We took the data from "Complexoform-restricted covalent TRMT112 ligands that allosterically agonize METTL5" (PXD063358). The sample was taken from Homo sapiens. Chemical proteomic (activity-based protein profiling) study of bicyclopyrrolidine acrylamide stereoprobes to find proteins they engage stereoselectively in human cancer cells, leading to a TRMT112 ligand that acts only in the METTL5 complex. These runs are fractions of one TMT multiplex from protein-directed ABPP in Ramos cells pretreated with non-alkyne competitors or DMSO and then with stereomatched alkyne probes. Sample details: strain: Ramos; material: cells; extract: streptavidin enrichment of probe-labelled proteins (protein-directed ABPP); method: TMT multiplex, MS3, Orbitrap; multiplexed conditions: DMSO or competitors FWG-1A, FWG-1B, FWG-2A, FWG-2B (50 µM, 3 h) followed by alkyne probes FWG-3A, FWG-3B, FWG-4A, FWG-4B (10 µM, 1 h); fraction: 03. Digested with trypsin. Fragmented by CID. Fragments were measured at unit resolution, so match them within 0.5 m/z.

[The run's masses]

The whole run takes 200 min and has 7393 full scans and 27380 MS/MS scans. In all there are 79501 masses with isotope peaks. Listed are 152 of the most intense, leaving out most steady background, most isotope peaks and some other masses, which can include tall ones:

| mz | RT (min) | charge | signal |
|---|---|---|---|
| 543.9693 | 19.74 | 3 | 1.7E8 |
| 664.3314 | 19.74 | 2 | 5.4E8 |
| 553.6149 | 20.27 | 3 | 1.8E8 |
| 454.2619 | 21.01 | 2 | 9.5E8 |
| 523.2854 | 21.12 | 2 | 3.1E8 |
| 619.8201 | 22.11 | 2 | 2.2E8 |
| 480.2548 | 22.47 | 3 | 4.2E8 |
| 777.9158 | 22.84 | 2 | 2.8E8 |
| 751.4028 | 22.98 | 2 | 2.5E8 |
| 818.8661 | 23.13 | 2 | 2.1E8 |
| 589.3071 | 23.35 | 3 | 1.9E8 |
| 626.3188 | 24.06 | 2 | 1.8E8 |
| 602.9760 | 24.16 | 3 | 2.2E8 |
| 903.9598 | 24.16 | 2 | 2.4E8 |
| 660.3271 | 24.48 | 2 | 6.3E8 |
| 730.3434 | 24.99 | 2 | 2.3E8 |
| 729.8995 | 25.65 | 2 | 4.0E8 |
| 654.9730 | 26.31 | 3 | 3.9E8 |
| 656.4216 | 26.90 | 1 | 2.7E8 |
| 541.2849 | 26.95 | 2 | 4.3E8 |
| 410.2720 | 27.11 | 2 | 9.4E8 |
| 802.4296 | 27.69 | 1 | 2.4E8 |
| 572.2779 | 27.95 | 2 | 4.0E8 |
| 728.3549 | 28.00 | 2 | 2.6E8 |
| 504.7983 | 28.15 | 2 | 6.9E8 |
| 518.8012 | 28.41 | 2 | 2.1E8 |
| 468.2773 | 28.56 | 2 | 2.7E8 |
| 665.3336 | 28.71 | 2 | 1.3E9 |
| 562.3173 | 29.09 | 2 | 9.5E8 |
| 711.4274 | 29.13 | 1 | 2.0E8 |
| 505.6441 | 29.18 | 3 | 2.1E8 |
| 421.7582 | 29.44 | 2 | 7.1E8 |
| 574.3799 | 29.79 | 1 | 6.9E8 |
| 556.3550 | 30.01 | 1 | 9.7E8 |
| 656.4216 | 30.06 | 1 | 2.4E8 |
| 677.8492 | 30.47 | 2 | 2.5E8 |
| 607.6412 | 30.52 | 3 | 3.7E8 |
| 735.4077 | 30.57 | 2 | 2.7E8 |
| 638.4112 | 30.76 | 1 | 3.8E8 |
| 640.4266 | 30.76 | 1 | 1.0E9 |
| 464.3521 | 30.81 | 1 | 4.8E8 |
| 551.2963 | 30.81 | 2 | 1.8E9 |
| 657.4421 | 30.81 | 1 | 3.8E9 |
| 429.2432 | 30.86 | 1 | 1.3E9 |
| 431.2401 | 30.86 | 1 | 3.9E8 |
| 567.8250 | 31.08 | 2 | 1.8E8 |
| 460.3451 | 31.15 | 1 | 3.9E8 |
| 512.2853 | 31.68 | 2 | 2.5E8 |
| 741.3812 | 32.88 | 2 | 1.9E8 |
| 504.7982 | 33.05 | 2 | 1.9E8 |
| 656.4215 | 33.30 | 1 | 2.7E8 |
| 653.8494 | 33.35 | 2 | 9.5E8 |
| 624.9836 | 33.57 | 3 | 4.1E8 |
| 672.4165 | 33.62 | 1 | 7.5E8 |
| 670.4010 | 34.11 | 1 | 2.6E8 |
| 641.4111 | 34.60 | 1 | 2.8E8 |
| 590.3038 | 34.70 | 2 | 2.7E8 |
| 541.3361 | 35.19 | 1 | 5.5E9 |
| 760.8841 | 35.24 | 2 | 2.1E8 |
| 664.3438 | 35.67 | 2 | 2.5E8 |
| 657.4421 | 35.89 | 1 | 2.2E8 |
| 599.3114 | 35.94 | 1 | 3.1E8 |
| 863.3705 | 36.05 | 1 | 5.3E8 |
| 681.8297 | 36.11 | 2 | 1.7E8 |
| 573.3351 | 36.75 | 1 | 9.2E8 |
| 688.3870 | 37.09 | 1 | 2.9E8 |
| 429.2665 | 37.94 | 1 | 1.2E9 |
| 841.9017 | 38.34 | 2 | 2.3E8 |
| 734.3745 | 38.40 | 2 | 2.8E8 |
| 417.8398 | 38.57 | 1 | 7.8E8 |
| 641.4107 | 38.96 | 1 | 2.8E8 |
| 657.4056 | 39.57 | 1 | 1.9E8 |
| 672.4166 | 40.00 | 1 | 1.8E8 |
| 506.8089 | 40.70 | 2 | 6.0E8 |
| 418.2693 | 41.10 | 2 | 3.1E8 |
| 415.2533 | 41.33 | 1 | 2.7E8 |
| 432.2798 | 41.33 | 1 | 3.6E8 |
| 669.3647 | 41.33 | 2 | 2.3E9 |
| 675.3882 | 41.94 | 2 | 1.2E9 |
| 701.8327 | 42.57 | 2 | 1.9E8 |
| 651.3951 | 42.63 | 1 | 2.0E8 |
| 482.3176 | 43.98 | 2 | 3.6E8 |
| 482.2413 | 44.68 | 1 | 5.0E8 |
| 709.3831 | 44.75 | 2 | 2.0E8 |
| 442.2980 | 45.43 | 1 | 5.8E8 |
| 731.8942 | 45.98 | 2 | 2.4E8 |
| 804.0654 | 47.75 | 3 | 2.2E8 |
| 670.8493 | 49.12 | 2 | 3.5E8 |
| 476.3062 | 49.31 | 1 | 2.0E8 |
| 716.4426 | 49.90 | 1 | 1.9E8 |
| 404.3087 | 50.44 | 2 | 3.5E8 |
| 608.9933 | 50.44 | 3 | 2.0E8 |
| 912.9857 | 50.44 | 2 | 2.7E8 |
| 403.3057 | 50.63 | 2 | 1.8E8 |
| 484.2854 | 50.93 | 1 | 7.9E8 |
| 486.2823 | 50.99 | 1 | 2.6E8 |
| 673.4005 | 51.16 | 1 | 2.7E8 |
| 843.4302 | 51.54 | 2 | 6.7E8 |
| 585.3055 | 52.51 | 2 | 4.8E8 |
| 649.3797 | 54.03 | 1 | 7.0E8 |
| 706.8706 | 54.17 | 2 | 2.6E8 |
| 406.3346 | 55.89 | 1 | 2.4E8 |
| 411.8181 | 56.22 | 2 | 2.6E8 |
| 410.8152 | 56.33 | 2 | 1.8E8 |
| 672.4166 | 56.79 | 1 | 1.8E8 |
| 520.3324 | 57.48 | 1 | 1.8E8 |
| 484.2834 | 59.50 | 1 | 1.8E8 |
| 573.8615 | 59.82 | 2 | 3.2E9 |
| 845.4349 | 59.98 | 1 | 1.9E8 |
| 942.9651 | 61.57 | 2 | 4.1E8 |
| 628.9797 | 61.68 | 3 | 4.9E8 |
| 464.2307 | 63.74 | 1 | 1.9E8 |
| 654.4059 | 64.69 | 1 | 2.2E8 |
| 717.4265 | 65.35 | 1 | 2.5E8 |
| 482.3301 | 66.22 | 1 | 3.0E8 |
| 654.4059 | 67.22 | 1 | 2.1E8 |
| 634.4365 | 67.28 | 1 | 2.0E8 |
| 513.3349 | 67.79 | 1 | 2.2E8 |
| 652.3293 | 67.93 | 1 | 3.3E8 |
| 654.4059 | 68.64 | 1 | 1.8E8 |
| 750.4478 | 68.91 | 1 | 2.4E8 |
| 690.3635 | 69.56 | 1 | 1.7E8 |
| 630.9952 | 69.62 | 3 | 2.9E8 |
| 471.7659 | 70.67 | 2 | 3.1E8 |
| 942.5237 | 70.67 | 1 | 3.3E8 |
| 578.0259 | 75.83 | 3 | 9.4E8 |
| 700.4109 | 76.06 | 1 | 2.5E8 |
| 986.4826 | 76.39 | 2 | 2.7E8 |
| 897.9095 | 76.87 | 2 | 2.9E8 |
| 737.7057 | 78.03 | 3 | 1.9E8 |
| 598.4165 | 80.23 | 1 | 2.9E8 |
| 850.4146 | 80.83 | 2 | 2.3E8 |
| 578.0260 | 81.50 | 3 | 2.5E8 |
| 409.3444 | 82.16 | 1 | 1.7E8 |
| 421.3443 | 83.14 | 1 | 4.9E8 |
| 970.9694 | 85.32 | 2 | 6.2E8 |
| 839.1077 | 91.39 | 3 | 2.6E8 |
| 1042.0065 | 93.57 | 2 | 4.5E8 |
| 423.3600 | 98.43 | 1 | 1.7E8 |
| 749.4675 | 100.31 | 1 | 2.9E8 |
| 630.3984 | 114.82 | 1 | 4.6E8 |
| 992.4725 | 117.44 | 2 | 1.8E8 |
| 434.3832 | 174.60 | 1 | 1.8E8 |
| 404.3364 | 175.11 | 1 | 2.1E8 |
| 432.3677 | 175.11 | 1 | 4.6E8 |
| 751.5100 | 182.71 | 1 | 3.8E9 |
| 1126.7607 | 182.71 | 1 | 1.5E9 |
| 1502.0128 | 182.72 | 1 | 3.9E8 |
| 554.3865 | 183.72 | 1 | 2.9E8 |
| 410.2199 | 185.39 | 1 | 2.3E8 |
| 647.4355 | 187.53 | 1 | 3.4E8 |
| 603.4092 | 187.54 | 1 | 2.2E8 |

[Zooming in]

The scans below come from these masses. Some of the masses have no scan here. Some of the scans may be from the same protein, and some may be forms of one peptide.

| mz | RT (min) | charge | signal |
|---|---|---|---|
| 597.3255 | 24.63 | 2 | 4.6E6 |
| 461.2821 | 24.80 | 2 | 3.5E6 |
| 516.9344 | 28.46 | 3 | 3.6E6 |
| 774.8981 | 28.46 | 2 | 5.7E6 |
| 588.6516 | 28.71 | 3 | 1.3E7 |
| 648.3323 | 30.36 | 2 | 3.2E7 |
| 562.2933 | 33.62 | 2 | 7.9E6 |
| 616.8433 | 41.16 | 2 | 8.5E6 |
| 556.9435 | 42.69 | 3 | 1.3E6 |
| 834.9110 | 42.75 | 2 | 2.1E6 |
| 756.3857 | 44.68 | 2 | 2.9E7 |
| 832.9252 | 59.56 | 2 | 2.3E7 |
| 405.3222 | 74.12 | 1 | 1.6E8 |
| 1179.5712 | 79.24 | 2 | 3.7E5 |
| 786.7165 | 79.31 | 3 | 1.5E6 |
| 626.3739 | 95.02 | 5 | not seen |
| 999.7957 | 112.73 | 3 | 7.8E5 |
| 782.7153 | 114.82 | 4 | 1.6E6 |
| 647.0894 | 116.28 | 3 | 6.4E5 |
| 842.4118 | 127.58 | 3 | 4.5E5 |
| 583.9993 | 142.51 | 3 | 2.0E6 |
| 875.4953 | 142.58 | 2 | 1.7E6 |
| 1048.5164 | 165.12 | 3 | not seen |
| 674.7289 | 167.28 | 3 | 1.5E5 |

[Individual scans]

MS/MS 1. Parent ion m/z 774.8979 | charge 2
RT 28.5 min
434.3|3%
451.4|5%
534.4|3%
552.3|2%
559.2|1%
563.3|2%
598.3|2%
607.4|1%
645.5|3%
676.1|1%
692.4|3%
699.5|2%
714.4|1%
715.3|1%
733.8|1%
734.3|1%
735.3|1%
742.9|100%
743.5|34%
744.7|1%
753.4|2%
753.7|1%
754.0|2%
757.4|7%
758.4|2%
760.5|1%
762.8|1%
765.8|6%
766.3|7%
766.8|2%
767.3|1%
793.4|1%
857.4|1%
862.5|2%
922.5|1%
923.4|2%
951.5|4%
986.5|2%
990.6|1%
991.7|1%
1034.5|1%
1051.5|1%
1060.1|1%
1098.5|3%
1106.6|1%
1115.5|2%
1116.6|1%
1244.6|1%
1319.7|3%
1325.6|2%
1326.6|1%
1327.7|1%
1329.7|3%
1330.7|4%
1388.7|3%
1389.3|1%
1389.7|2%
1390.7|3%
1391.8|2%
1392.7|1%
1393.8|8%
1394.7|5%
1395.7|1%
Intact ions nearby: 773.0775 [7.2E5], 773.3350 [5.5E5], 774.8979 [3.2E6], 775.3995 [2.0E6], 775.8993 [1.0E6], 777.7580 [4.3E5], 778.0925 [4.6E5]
Interpreted peaks: 451.4: y1, 986.5: y5, 1115.5: y6, 563.3: b2, 692.4: b3, 951.5: b5, 1098.5: b6, 765.8: precursor-H2O 2+, 1116.6: y6 isotope
Suggested sequence: [TMTpro]-EEEC[Carbamidomethyl]VM[Oxidation]K[TMTpro]
Confidence: very likely
Alternatives: none in contention
From: Protein-tyrosine kinase 2-beta (PTK2B, Q14289)

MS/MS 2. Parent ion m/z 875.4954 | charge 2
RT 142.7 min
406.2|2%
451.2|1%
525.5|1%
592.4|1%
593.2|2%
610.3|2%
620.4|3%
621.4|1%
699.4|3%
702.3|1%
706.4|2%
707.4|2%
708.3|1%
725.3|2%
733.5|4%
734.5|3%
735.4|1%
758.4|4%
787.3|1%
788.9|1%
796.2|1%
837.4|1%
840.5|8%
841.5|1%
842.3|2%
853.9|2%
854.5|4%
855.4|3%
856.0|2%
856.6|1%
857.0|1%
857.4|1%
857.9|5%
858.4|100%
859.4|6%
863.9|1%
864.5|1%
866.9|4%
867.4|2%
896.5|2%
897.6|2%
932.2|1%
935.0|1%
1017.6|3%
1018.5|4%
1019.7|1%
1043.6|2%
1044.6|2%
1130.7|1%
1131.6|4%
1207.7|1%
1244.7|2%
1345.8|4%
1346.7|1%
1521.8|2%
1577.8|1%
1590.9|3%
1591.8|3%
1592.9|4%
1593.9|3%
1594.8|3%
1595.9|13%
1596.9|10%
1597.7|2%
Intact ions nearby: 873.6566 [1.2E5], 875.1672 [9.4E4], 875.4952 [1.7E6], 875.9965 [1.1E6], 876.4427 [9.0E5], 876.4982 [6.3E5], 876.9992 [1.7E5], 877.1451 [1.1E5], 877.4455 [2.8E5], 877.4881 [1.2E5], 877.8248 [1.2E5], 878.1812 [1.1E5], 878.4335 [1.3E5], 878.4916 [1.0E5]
Interpreted peaks: 707.4: y5, 854.5: y6, 1017.6: y7, 406.2: b1, 620.4: b3, 733.5: b4, 896.5: b5, 1043.6: b6, 621.4: b3 isotope, 708.3: y5 isotope
Suggested sequence: [TMTpro]-TTLLYFYQQLR
Confidence: very likely
Alternatives: none in contention
From: Protein-tyrosine kinase 2-beta (PTK2B, Q14289)

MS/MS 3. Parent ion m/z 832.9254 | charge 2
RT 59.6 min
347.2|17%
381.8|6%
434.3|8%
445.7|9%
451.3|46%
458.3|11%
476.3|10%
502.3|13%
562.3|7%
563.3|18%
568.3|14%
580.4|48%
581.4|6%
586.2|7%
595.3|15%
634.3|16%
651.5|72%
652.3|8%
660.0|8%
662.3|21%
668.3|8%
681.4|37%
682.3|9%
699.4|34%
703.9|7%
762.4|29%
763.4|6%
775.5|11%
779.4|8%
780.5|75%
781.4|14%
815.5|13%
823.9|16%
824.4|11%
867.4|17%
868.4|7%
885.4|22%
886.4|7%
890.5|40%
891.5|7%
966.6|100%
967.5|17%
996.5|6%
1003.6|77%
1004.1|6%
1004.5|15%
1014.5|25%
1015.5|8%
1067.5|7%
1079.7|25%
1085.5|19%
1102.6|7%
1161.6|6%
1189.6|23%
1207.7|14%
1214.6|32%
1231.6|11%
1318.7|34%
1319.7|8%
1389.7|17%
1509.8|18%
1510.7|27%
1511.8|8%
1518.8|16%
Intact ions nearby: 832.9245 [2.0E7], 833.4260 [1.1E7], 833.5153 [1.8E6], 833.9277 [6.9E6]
Interpreted peaks: 451.3: y1, 580.4: y2, 651.5: y3, 780.5: y4, 966.6: y5, 1079.7: y6, 1207.7: y7, 668.3: y8 2+, 703.9: y9 2+, 458.3: b4, 586.2: b5, 699.4: b6, 885.4: b7, 1014.5: b8, 1085.5: b9, 1214.6: b10, 434.3: y1-NH3, 562.3: y2-H2O, 563.3: y2-NH3, 634.3: y3-NH3, 762.4: y4-H2O, 1189.6: y7-H2O, 1318.7: y8-NH3, 1389.7: y9-NH3, 1518.8: y10-NH3, 568.3: b5-H2O, 681.4: b6-H2O, 867.4: b7-H2O, 996.5: b8-H2O, 1067.5: b9-H2O, 823.9: precursor-H2O 2+, 581.4: y2 isotope, 652.3: y3 isotope, 781.4: y4 isotope, 886.4: b7 isotope, 967.5: y5 isotope, 1015.5: b8 isotope, 1319.7: y8-NH3 isotope
Suggested sequence: EEAQQLWEAEK[TMTpro]
Confidence: near certain
Alternatives: none in contention
From: Protein-tyrosine kinase 2-beta (PTK2B, Q14289)

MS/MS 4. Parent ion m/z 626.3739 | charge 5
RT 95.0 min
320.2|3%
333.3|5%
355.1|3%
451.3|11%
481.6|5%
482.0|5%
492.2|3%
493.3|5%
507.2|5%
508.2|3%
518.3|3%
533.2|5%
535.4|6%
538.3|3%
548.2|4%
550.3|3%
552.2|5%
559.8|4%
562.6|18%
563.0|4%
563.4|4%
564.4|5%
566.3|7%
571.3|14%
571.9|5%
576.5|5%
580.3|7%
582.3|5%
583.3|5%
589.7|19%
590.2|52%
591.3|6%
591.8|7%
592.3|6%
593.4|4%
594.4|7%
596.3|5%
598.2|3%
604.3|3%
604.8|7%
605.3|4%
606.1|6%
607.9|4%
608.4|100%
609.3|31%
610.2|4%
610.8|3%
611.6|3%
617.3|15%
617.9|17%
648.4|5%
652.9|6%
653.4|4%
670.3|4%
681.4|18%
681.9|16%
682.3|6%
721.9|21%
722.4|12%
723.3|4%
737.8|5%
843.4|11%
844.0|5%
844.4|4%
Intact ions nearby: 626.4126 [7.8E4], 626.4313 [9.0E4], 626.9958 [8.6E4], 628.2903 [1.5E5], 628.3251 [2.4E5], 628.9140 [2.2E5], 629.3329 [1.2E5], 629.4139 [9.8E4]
Interpreted peaks: 451.3: y1, 571.3: y5 2+, 843.4: y10 2+, 721.9: b7 2+, 681.4: y7 2+ or y13-H2O 3+
Suggested sequence: [TMTpro]-FK[TMTpro]GQILM[Oxidation]PNIGYGSNK[TMTpro]K[TMTpro]
Confidence: near certain
Alternatives: none in contention
From: Large ribosomal subunit protein eL32 (RPL32, P62910)

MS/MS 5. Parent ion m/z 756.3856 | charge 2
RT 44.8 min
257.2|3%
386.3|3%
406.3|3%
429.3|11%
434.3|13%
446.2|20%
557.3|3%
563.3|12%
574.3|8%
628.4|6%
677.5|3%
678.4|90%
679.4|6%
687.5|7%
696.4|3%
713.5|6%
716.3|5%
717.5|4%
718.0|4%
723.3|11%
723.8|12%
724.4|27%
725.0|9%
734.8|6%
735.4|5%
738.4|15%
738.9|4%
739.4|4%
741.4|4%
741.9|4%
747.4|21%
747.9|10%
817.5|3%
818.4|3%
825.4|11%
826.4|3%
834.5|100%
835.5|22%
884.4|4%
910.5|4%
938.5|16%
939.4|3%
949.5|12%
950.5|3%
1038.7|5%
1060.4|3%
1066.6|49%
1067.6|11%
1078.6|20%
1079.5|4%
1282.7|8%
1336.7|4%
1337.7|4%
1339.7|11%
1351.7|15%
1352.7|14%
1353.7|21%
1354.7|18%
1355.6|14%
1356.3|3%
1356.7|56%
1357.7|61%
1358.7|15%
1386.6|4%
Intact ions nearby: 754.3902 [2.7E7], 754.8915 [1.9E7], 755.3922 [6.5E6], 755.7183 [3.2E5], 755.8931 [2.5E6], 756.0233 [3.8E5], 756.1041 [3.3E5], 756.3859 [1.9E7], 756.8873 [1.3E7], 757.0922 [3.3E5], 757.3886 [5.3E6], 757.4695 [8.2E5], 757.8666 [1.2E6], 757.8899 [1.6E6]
Interpreted peaks: 446.2: y4, 574.3: y5, 687.5: y6, 834.5: y7, 949.5: y8, 1078.6: y9, 434.3: b1, 563.3: b2, 678.4: b3, 825.4: b4, 938.5: b5, 1066.6: b6, 1337.7: b9, 429.3: y4-NH3, 557.3: y5-NH3, 817.5: y7-NH3, 406.3: a1, 910.5: a5, 1038.7: a6, 747.4: precursor-H2O 2+, 679.4: b3 isotope, 826.4: b4 isotope, 835.5: y7 isotope, 939.4: b5 isotope, 950.5: y8 isotope, 1067.6: b6 isotope, 1079.5: y9 isotope
Suggested sequence: [TMTpro]-EEDFIQPSSR
Confidence: near certain
Alternatives: none in contention
From: Protein-tyrosine kinase 2-beta (PTK2B, Q14289)

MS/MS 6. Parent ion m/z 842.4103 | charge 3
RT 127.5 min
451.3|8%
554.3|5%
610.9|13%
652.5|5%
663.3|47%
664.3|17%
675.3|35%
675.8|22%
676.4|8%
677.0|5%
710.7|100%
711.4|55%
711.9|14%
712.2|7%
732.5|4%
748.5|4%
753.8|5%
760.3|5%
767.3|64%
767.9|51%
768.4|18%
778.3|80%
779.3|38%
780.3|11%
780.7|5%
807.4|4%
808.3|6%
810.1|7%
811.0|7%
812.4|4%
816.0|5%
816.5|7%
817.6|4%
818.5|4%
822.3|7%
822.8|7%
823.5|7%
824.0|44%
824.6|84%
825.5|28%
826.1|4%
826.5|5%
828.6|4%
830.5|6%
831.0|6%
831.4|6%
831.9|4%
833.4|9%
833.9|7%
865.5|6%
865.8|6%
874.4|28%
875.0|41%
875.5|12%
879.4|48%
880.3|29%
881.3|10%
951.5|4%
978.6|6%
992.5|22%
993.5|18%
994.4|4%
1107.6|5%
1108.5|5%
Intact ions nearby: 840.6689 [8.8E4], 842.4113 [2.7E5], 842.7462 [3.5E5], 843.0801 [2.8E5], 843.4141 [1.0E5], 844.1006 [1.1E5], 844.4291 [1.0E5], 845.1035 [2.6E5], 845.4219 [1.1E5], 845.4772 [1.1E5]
Interpreted peaks: 451.3: y3, 663.3: y5, 778.3: y6, 879.4: y7, 992.5: y8, 748.5: b4, 978.6: b6, 1107.6: b7, 610.9: b8 2+, 675.3: b9 2+, 710.7: b10 2+, 767.3: b11 2+, 824.0: b12 2+, 874.4: b13 2+, 760.3: y6-H2O, 664.3: y5 isotope, 779.3: y6 isotope, 880.3: y7 isotope, 993.5: y8 isotope
Suggested sequence: [TMTpro]-EVNTTEELEALITDPDEM[Oxidation]R
Confidence: very likely
Alternatives: none in contention
From: Protein fem-1 homolog A (FEM1A, Q9BSK4)

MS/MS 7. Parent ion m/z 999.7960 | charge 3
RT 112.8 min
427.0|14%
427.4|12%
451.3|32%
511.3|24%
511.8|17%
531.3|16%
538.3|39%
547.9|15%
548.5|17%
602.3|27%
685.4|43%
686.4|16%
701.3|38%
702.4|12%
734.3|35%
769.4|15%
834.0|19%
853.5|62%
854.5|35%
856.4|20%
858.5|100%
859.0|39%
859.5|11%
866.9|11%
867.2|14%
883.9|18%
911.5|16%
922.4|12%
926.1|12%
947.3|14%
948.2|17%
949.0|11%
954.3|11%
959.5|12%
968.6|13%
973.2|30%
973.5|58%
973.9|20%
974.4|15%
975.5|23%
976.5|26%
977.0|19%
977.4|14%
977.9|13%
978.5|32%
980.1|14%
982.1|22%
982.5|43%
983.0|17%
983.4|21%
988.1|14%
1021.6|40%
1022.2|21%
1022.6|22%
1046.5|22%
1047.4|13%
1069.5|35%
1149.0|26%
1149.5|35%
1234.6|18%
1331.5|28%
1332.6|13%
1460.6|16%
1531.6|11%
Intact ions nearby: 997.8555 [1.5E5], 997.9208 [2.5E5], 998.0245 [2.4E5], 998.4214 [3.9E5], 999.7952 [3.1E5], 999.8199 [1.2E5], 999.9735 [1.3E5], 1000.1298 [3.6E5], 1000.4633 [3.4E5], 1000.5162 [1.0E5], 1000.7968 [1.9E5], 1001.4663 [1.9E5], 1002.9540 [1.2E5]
Interpreted peaks: 451.3: y1, 538.3: y2, 685.4: y3, 853.5: y5, 427.4: y5 2+, 1021.6: y7, 511.3: y7 2+, 769.4: y12 2+, 834.0: y13 2+, 883.9: y14 2+, 948.2: y15 2+, 976.5: y16 2+, 1149.5: y20 2+, 531.3: b4, 602.3: b5, 701.3: b6, 975.5: b9, 1046.5: b10, 1331.5: b13, 1460.6: b14, 1531.6: b15, 922.4: b18-H2O 2+, 980.1: b19-H2O 2+, 686.4: y3 isotope, 702.4: b6 isotope, 854.5: y5 isotope, 1047.4: b10 isotope, 1332.6: b13 isotope
Suggested sequence: [Acetyl]-MEVEAVC[Carbamidomethyl]GGAGEVEAQDSDPAPAFSK[TMTpro]
Confidence: near certain
Alternatives: none in contention
From: Replication factor C subunit 2 (RFC2, P35250)

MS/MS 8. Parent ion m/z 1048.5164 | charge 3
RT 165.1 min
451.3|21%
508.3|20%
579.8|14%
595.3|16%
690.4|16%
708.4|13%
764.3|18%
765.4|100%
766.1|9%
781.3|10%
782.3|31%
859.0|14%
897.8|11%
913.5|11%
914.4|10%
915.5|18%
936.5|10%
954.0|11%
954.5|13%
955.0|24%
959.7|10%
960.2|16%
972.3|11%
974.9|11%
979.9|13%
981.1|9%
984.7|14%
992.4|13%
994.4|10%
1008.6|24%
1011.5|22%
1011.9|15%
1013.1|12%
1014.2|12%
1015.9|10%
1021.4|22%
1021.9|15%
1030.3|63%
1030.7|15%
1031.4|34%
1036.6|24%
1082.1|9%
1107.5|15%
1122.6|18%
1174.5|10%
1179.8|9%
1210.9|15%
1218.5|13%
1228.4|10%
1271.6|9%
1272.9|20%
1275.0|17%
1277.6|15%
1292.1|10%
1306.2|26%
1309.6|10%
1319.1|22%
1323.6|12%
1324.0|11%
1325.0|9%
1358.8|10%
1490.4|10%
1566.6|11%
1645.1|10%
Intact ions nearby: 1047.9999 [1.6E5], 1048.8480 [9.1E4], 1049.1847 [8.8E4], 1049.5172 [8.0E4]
Interpreted peaks: 451.3: y1, 508.3: y2, 595.3: y3, 708.4: y4, 936.5: y6, 1122.6: y8, 992.4: b6, 1107.5: b7, 1323.6: b9, 955.0: b14 2+, 1011.5: b15 2+, 1275.0: b20 2+, 1319.1: b21 2+, 690.4: y4-H2O, 1309.6: b21-H2O 2+
Suggested sequence: [TMTpro]-AADEDWDSELEDDLLGEDLLSGK[TMTpro]
Confidence: very likely
Alternatives: none in contention
From: RNA-binding protein 33 (RBM33, Q96EV2)

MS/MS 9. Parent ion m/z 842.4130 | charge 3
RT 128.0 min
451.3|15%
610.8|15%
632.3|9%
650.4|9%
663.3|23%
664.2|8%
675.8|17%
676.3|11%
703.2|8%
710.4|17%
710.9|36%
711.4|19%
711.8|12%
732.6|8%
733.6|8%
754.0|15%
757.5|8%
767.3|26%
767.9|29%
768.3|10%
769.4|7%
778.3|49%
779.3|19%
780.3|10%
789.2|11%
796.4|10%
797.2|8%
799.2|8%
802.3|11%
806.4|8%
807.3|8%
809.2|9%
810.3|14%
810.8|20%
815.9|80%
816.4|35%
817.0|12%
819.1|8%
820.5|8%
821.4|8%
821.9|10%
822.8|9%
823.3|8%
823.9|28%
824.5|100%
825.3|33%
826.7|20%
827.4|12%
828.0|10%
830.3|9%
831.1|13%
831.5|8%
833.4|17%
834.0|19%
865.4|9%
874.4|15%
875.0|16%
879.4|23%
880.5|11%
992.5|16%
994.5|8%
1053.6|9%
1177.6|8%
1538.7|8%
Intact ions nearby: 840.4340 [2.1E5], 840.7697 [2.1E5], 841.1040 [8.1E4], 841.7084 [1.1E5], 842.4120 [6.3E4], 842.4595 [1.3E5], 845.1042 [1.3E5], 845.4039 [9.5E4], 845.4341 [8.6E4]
The same precursor as scan 6. The peaks in common include that scan's b10 2+, b11 2+, b12 2+, y3, y5, y6, y7 and y8.
Interpreted peaks: 451.3: y3, 663.3: y5, 778.3: y6, 879.4: y7, 992.5: y8, 710.9: b10 2+, 767.3: b11 2+, 823.9: b12 2+, 875.0: b13 2+, 664.2: y5 isotope, 779.3: y6 isotope, 880.5: y7 isotope
Suggested sequence: [TMTpro]-EVNTTEELEALITDPDEM[Oxidation]R
Confidence: very likely
Alternatives: none in contention
From: Protein fem-1 homolog A (FEM1A, Q9BSK4)

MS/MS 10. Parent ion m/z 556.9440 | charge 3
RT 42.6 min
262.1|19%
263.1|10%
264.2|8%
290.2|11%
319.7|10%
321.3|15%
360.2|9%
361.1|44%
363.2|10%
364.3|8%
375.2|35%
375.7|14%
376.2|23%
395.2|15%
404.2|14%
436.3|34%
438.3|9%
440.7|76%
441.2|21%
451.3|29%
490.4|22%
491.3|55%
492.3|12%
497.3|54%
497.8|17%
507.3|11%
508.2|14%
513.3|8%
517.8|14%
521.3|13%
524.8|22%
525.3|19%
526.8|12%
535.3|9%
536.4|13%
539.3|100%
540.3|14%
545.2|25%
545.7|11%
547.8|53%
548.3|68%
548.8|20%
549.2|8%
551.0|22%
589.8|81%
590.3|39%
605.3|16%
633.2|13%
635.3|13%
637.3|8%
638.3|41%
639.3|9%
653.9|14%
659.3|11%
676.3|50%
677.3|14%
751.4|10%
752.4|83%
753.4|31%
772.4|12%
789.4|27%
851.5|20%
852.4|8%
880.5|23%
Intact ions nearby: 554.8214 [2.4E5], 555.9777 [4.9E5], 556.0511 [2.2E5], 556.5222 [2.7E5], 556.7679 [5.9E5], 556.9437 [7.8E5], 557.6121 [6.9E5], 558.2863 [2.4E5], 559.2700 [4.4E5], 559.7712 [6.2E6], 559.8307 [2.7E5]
Interpreted peaks: 290.2: y2, 404.2: y3, 676.3: y6, 789.4: y7, 395.2: y7 2+, 638.3: b3, 751.4: b4, 880.5: b5, 497.3: b6 2+, 491.3: y4 or b2, 545.2: y5-NH3 or b7-H2O 2+, 589.8: y10 2+ or b8 2+, 639.3: b3 isotope, 677.3: y6 isotope
Suggested sequence: [TMTpro]-DAM[Oxidation]LELNASNDR
Confidence: near certain
Alternatives: none in contention
From: Replication factor C subunit 2 (RFC2, P35250)

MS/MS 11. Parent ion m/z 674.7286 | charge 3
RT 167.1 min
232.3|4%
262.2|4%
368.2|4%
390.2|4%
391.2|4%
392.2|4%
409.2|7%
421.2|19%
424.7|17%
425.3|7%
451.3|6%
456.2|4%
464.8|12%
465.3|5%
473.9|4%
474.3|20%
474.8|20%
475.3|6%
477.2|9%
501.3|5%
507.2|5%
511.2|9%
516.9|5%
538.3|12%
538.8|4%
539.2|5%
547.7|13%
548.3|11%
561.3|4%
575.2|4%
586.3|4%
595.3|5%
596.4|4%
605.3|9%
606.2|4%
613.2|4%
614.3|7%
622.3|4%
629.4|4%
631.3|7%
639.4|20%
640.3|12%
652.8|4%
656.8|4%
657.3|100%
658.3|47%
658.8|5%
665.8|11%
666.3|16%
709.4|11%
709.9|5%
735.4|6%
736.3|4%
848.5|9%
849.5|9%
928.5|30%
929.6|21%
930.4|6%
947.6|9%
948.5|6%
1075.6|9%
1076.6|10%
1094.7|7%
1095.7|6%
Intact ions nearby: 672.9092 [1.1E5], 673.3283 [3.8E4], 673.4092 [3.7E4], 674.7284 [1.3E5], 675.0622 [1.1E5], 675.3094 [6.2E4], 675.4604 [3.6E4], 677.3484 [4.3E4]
Interpreted peaks: 262.2: y2, 390.2: y3, 477.2: y4, 605.3: y5, 928.5: y8, 464.8: y8 2+, 1075.6: y9, 538.3: y9 2+, 622.3: b3, 735.4: b4, 848.5: b5, 424.7: b5 2+, 947.6: b6, 474.3: b6 2+, 1094.7: b7, 547.7: b7 2+, 709.4: b10 2+, 1076.6: b7-H2O, 606.2: y5 isotope, 736.3: b4 isotope, 948.5: b6 isotope, 1095.7: b7 isotope
Suggested sequence: [TMTpro]-M[Oxidation]GLLLVFPLIQSQSR
Confidence: near certain
Alternatives: none in contention
From: Isoform 5 of Probable E3 ubiquitin-protein ligase HECTD4 (HECTD4, Q9Y4D8-5)

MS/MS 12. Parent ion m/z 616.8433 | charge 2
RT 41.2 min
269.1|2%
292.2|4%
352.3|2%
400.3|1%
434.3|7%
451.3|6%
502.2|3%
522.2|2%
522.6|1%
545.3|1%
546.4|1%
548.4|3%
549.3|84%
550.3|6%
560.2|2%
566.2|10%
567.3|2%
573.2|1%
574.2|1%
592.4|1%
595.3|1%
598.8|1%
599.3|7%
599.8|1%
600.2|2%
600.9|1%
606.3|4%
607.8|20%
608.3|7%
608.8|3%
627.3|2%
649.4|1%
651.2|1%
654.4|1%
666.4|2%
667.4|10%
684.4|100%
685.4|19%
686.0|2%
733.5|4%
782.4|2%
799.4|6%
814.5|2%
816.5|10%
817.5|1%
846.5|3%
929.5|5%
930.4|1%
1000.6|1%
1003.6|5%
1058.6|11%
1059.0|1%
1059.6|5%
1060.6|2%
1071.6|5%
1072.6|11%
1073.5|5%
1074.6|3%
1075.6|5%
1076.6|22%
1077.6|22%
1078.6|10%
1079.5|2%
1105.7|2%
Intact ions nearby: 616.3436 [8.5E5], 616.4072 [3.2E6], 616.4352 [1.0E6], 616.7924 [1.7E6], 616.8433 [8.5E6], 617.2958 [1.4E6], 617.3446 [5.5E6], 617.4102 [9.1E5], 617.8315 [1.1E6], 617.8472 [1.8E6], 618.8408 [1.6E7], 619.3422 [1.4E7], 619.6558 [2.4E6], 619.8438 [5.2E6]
Interpreted peaks: 684.4: y6, 799.4: y7, 434.3: b1, 549.3: b2, 606.3: b3, 816.5: b5, 929.5: b6, 1058.6: b7, 666.4: y6-H2O, 667.4: y6-NH3, 607.8: precursor-H2O 2+, 550.3: b2 isotope, 817.5: b5 isotope, 930.4: b6 isotope
Suggested sequence: [TMTpro]-EDGPLLER
Confidence: near certain
Alternatives: none in contention
From: tRNA (guanosine(18)-2'-O)-methyltransferase TARBP1 (TARBP1, Q13395)

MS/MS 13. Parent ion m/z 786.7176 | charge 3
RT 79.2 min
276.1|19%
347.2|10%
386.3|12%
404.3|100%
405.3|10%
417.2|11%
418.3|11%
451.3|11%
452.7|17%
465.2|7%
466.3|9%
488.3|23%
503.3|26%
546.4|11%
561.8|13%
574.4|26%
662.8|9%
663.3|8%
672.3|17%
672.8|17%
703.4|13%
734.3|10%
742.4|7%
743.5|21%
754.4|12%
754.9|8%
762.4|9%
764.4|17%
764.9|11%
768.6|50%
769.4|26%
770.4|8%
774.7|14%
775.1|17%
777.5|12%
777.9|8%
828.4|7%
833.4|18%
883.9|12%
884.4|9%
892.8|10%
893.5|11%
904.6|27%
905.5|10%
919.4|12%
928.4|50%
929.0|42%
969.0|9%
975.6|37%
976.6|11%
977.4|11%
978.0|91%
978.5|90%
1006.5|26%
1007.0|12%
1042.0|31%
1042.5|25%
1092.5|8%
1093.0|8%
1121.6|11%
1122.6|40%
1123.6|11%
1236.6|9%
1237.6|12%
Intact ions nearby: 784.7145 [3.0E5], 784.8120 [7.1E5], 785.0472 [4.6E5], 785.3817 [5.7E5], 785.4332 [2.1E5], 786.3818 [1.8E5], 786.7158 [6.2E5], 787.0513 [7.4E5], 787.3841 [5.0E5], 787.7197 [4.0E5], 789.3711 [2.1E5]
Interpreted peaks: 276.1: y2, 347.2: y3, 404.3: y4, 503.3: y5, 574.4: y6, 703.4: y7, 919.4: y9, 1121.6: y11, 1236.6: y12, 418.3: b1, 546.4: b3, 762.4: b5, 833.4: b6, 904.6: b7, 975.6: b8, 1122.6: b9, 1237.6: b10, 662.8: b11 2+, 828.4: b14 2+, 892.8: b15 2+, 928.4: b16 2+, 978.0: b17 2+, 1006.5: b18 2+, 1042.0: b19 2+, 1092.5: b20 2+, 883.9: b15-H2O 2+, 969.0: b17-H2O 2+, 405.3: y4 isotope, 905.5: b7 isotope, 976.6: b8 isotope, 1123.6: b9 isotope
Suggested sequence: [TMTpro]-LGASEAAAFDSDESEAVGATR
Confidence: near certain
Alternatives: none in contention
From: Protein KIBRA (WWC1, Q8IX03)

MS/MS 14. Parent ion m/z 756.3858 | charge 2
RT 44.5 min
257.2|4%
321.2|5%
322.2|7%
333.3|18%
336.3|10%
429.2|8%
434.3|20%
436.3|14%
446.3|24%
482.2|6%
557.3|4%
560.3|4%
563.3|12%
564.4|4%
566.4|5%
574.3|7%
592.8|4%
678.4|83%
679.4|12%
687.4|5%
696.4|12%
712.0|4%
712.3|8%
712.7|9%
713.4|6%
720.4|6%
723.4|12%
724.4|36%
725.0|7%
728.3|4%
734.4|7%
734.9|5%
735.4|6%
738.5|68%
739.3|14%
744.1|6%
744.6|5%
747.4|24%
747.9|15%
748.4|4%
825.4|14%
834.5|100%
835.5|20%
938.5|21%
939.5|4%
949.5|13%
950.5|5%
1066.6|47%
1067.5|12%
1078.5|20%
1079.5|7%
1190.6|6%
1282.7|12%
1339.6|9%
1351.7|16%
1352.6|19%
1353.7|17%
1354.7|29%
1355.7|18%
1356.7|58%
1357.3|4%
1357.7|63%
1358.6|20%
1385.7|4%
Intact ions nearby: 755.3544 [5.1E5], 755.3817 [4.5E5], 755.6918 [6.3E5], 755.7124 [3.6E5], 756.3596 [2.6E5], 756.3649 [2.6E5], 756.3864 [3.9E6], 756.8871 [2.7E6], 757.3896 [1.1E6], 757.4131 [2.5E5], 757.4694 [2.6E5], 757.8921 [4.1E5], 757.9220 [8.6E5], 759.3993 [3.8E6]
Same precursor as scan 5 and at about the same time. Shared peaks include scan 5's b5, b6, y4, y5, y6, y7, y8 and y9.
Interpreted peaks: 446.3: y4, 574.3: y5, 687.4: y6, 834.5: y7, 949.5: y8, 1078.5: y9, 434.3: b1, 563.3: b2, 678.4: b3, 825.4: b4, 938.5: b5, 1066.6: b6, 429.2: y4-NH3, 557.3: y5-NH3, 747.4: precursor-H2O 2+, 564.4: b2 isotope, 679.4: b3 isotope, 835.5: y7 isotope, 939.5: b5 isotope, 950.5: y8 isotope, 1067.5: b6 isotope, 1079.5: y9 isotope
Suggested sequence: [TMTpro]-EEDFIQPSSR
Confidence: near certain
Alternatives: none in contention
From: Protein-tyrosine kinase 2-beta (PTK2B, Q14289)

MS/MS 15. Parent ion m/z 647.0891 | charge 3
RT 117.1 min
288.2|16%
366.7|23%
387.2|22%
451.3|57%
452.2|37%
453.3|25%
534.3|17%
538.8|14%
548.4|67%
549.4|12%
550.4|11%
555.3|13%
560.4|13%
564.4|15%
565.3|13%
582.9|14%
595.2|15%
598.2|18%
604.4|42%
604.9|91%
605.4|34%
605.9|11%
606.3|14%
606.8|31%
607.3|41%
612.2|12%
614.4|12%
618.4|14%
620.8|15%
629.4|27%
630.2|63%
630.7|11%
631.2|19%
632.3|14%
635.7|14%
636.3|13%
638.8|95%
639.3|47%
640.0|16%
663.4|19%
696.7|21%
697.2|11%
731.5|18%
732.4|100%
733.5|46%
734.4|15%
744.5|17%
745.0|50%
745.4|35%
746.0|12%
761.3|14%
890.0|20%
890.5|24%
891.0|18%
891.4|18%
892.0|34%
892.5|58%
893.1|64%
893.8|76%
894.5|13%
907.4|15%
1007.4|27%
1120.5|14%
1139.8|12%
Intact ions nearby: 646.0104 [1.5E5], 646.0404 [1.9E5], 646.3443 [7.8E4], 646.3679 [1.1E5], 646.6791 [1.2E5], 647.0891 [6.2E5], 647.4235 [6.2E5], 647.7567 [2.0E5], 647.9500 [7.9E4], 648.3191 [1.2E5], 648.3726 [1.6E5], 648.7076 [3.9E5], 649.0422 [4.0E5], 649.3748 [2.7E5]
Interpreted peaks: 451.3: y1, 548.4: y2, 732.4: y4, 366.7: y4 2+, 582.9: y5 2+, 639.3: y6 2+, 744.5: y8 2+, 604.4: b5 2+, 696.7: b7 2+, 745.4: b8 2+, 618.4: y3-NH3, 733.5: y4 isotope
Suggested sequence: [TMTpro]-FPLLK[TMTpro]PSPK[TMTpro]
Confidence: near certain
Alternatives: none in contention
From: Isoleucine--tRNA ligase, mitochondrial (IARS2, Q9NSE4)

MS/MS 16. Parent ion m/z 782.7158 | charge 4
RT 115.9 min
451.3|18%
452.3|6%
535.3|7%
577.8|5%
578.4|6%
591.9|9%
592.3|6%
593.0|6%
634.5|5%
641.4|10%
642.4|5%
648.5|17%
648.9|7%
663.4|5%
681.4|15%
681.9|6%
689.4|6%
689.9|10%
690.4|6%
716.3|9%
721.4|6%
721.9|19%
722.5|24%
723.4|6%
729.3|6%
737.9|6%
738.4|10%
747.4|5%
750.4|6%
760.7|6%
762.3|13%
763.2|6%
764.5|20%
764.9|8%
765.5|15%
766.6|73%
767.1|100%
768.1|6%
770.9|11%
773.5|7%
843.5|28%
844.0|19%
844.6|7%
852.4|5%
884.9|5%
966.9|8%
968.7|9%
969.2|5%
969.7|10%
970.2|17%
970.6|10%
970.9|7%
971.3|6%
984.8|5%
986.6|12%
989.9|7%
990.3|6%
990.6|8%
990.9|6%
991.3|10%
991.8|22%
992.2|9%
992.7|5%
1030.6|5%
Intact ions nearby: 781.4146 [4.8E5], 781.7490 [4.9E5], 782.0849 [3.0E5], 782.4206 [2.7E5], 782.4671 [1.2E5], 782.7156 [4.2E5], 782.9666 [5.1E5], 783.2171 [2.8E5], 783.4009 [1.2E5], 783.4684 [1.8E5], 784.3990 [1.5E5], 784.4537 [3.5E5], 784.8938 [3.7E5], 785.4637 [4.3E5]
Same neutral mass as scan 4, in a different charge state, but 21 min later. Shared peaks include scan 4's b7 2+, y1 and y10 2+.
Interpreted peaks: 451.3: y1, 738.4: y8 2+, 843.5: y10 2+, 591.9: b5 2+, 648.5: b6 2+, 721.9: b7 2+, 770.9: b8 2+
Suggested sequence: [TMTpro]-FK[TMTpro]GQILM[Oxidation]PNIGYGSNK[TMTpro]K[TMTpro]
Confidence: near certain
Alternatives: none in contention
From: Large ribosomal subunit protein eL32 (RPL32, P62910)

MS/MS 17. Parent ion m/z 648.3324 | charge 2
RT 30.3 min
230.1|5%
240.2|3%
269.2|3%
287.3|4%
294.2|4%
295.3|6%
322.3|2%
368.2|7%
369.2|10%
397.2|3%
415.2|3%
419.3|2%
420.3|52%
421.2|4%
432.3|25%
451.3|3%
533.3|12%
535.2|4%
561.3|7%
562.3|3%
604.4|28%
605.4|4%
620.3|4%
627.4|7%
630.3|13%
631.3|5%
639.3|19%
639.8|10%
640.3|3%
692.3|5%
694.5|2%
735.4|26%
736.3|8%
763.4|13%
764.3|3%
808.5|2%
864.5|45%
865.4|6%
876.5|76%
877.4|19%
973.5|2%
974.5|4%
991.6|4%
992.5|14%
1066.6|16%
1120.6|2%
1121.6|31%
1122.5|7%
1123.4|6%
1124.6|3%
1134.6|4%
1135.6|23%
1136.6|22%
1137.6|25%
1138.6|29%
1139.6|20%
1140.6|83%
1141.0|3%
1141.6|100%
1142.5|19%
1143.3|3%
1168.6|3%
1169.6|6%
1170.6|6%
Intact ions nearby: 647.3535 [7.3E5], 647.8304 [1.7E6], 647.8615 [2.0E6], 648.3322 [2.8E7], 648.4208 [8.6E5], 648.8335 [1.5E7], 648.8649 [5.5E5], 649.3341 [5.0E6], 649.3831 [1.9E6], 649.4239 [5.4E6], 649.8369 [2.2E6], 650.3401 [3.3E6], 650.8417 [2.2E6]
Interpreted peaks: 432.3: y3, 561.3: y4, 692.3: y5, 763.4: y6, 876.5: y7, 420.3: b1, 533.3: b2, 604.4: b3, 735.4: b4, 864.5: b5, 992.5: b6, 1121.6: b7, 287.3: y2-NH3, 415.2: y3-NH3, 974.5: b6-H2O, 639.3: precursor-H2O 2+, 421.2: b1 isotope, 562.3: y4 isotope, 605.4: b3 isotope, 736.3: b4 isotope, 764.3: y6 isotope, 865.4: b5 isotope, 877.4: y7 isotope, 1122.5: b7 isotope
Suggested sequence: [TMTpro]-DIAMEQER
Confidence: near certain
Alternatives: none in contention
From: Protein-tyrosine kinase 2-beta (PTK2B, Q14289)

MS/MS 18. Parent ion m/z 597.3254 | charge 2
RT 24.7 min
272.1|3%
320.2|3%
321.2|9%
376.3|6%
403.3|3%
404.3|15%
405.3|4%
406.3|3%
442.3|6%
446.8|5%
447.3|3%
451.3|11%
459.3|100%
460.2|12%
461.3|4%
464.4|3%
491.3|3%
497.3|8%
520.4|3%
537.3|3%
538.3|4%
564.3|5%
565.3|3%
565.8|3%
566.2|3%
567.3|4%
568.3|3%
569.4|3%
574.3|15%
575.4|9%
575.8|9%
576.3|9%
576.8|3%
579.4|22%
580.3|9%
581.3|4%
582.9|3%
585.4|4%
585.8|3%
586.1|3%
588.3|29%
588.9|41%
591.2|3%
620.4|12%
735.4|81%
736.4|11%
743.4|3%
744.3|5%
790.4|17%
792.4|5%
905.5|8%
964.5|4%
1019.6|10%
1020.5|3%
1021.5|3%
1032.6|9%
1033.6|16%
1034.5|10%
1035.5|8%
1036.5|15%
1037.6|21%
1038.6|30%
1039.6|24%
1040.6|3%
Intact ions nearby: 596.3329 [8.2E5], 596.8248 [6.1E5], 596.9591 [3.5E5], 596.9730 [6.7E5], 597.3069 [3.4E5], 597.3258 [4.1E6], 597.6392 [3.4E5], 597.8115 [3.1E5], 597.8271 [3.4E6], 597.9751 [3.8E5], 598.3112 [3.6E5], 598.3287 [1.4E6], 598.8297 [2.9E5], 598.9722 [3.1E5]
Interpreted peaks: 459.3: y4, 574.3: y5, 790.4: y7, 404.3: b1, 491.3: b2, 620.4: b3, 735.4: b4, 792.4: b5, 905.5: b6, 1019.6: b7, 272.1: y2-NH3, 442.3: y4-NH3, 376.3: a1, 588.3: precursor-H2O 2+, 405.3: b1 isotope, 460.2: y4 isotope, 736.4: b4 isotope, 1020.5: b7 isotope
Suggested sequence: [TMTpro]-VSEDGINR
Confidence: near certain
Alternatives: none in contention
From: Alpha- and gamma-adaptin-binding protein p34 (AAGAB, Q6PD74)

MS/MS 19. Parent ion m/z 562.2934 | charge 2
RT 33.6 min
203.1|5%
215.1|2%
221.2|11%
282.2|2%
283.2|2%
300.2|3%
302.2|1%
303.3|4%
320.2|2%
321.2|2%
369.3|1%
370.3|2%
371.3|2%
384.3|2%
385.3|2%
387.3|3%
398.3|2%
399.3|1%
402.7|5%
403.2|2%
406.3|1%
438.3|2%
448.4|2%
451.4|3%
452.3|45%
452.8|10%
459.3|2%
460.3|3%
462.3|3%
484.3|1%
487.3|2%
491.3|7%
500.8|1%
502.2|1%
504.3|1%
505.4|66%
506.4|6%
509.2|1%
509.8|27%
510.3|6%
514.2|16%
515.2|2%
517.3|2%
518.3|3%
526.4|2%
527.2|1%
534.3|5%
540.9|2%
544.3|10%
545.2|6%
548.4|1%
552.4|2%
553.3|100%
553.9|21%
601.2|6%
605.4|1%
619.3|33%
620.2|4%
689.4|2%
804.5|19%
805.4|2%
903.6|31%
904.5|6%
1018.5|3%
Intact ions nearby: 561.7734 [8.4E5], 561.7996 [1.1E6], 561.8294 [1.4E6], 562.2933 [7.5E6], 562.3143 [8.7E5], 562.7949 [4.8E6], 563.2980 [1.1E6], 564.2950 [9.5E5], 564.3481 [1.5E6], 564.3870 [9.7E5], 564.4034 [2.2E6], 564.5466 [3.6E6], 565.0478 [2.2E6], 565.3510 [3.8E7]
Interpreted peaks: 221.2: y2, 619.3: y6, 505.4: b2, 804.5: b5, 903.6: b6, 1018.5: b7, 203.1: y2-H2O, 601.2: y6-H2O, 487.3: b2-H2O, 553.3: precursor-H2O 2+, 506.4: b2 isotope, 620.2: y6 isotope, 805.4: b5 isotope, 904.5: b6 isotope
Suggested sequence: [TMTpro]-TVPSDVDS
Confidence: near certain
Alternatives: none in contention
From: Receptor expression-enhancing protein 4 (REEP4, Q9H6H4)

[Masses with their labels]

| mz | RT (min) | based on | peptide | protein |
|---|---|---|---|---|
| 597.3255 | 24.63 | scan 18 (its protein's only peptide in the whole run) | [TMTpro]-VSEDGINR | AAGAB (rests on one peptide) |
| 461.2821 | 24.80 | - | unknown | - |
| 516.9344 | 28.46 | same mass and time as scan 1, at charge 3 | [TMTpro]-EEEC[Carbamidomethyl]VM[Oxidation]K[TMTpro] | PTK2B |
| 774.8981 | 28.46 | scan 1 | [TMTpro]-EEEC[Carbamidomethyl]VM[Oxidation]K[TMTpro] | PTK2B |
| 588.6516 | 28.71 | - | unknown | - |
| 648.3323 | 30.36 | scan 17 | [TMTpro]-DIAMEQER | PTK2B |
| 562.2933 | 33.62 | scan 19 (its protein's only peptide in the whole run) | [TMTpro]-TVPSDVDS | REEP4 (rests on one peptide) |
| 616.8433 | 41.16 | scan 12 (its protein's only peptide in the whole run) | [TMTpro]-EDGPLLER | TARBP1 (rests on one peptide) |
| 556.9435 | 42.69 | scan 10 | [TMTpro]-DAM[Oxidation]LELNASNDR | RFC2 |
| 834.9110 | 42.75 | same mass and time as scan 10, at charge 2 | [TMTpro]-DAM[Oxidation]LELNASNDR | RFC2 |
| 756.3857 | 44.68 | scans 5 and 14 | [TMTpro]-EEDFIQPSSR | PTK2B |
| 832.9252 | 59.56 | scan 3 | EEAQQLWEAEK[TMTpro] | PTK2B |
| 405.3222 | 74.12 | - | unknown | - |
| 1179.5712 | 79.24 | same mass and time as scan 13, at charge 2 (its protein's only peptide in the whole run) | [TMTpro]-LGASEAAAFDSDESEAVGATR | WWC1 (rests on one peptide) |
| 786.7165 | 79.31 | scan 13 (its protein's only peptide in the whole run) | [TMTpro]-LGASEAAAFDSDESEAVGATR | WWC1 (rests on one peptide) |
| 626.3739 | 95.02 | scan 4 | [TMTpro]-FK[TMTpro]GQILM[Oxidation]PNIGYGSNK[TMTpro]K[TMTpro] | RPL32 |
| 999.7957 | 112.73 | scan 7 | [Acetyl]-MEVEAVC[Carbamidomethyl]GGAGEVEAQDSDPAPAFSK[TMTpro] | RFC2 |
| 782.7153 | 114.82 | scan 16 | [TMTpro]-FK[TMTpro]GQILM[Oxidation]PNIGYGSNK[TMTpro]K[TMTpro] | RPL32 |
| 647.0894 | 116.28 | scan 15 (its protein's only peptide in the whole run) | [TMTpro]-FPLLK[TMTpro]PSPK[TMTpro] | IARS2 (rests on one peptide) |
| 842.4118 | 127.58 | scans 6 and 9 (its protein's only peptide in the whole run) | [TMTpro]-EVNTTEELEALITDPDEM[Oxidation]R | FEM1A (rests on one peptide) |
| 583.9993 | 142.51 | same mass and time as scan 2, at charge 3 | [TMTpro]-TTLLYFYQQLR | PTK2B |
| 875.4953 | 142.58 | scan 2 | [TMTpro]-TTLLYFYQQLR | PTK2B |
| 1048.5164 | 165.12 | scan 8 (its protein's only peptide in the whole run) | [TMTpro]-AADEDWDSELEDDLLGEDLLSGK[TMTpro] | RBM33 (rests on one peptide) |
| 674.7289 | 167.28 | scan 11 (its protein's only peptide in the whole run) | [TMTpro]-M[Oxidation]GLLLVFPLIQSQSR | HECTD4 (rests on one peptide) |

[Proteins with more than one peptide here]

- Scans 1, 2, 3, 5, 14 and 17: 5 peptides of Protein-tyrosine kinase 2-beta (PTK2B, Q14289). These scans cover residues 149-159, 243-249, 688-695 and 781-801 of its 1009 residues.
- Scans 7 and 10: 2 peptides of Replication factor C subunit 2 (RFC2, P35250). These scans cover residues 1-26 and 100-111 of its 354 residues.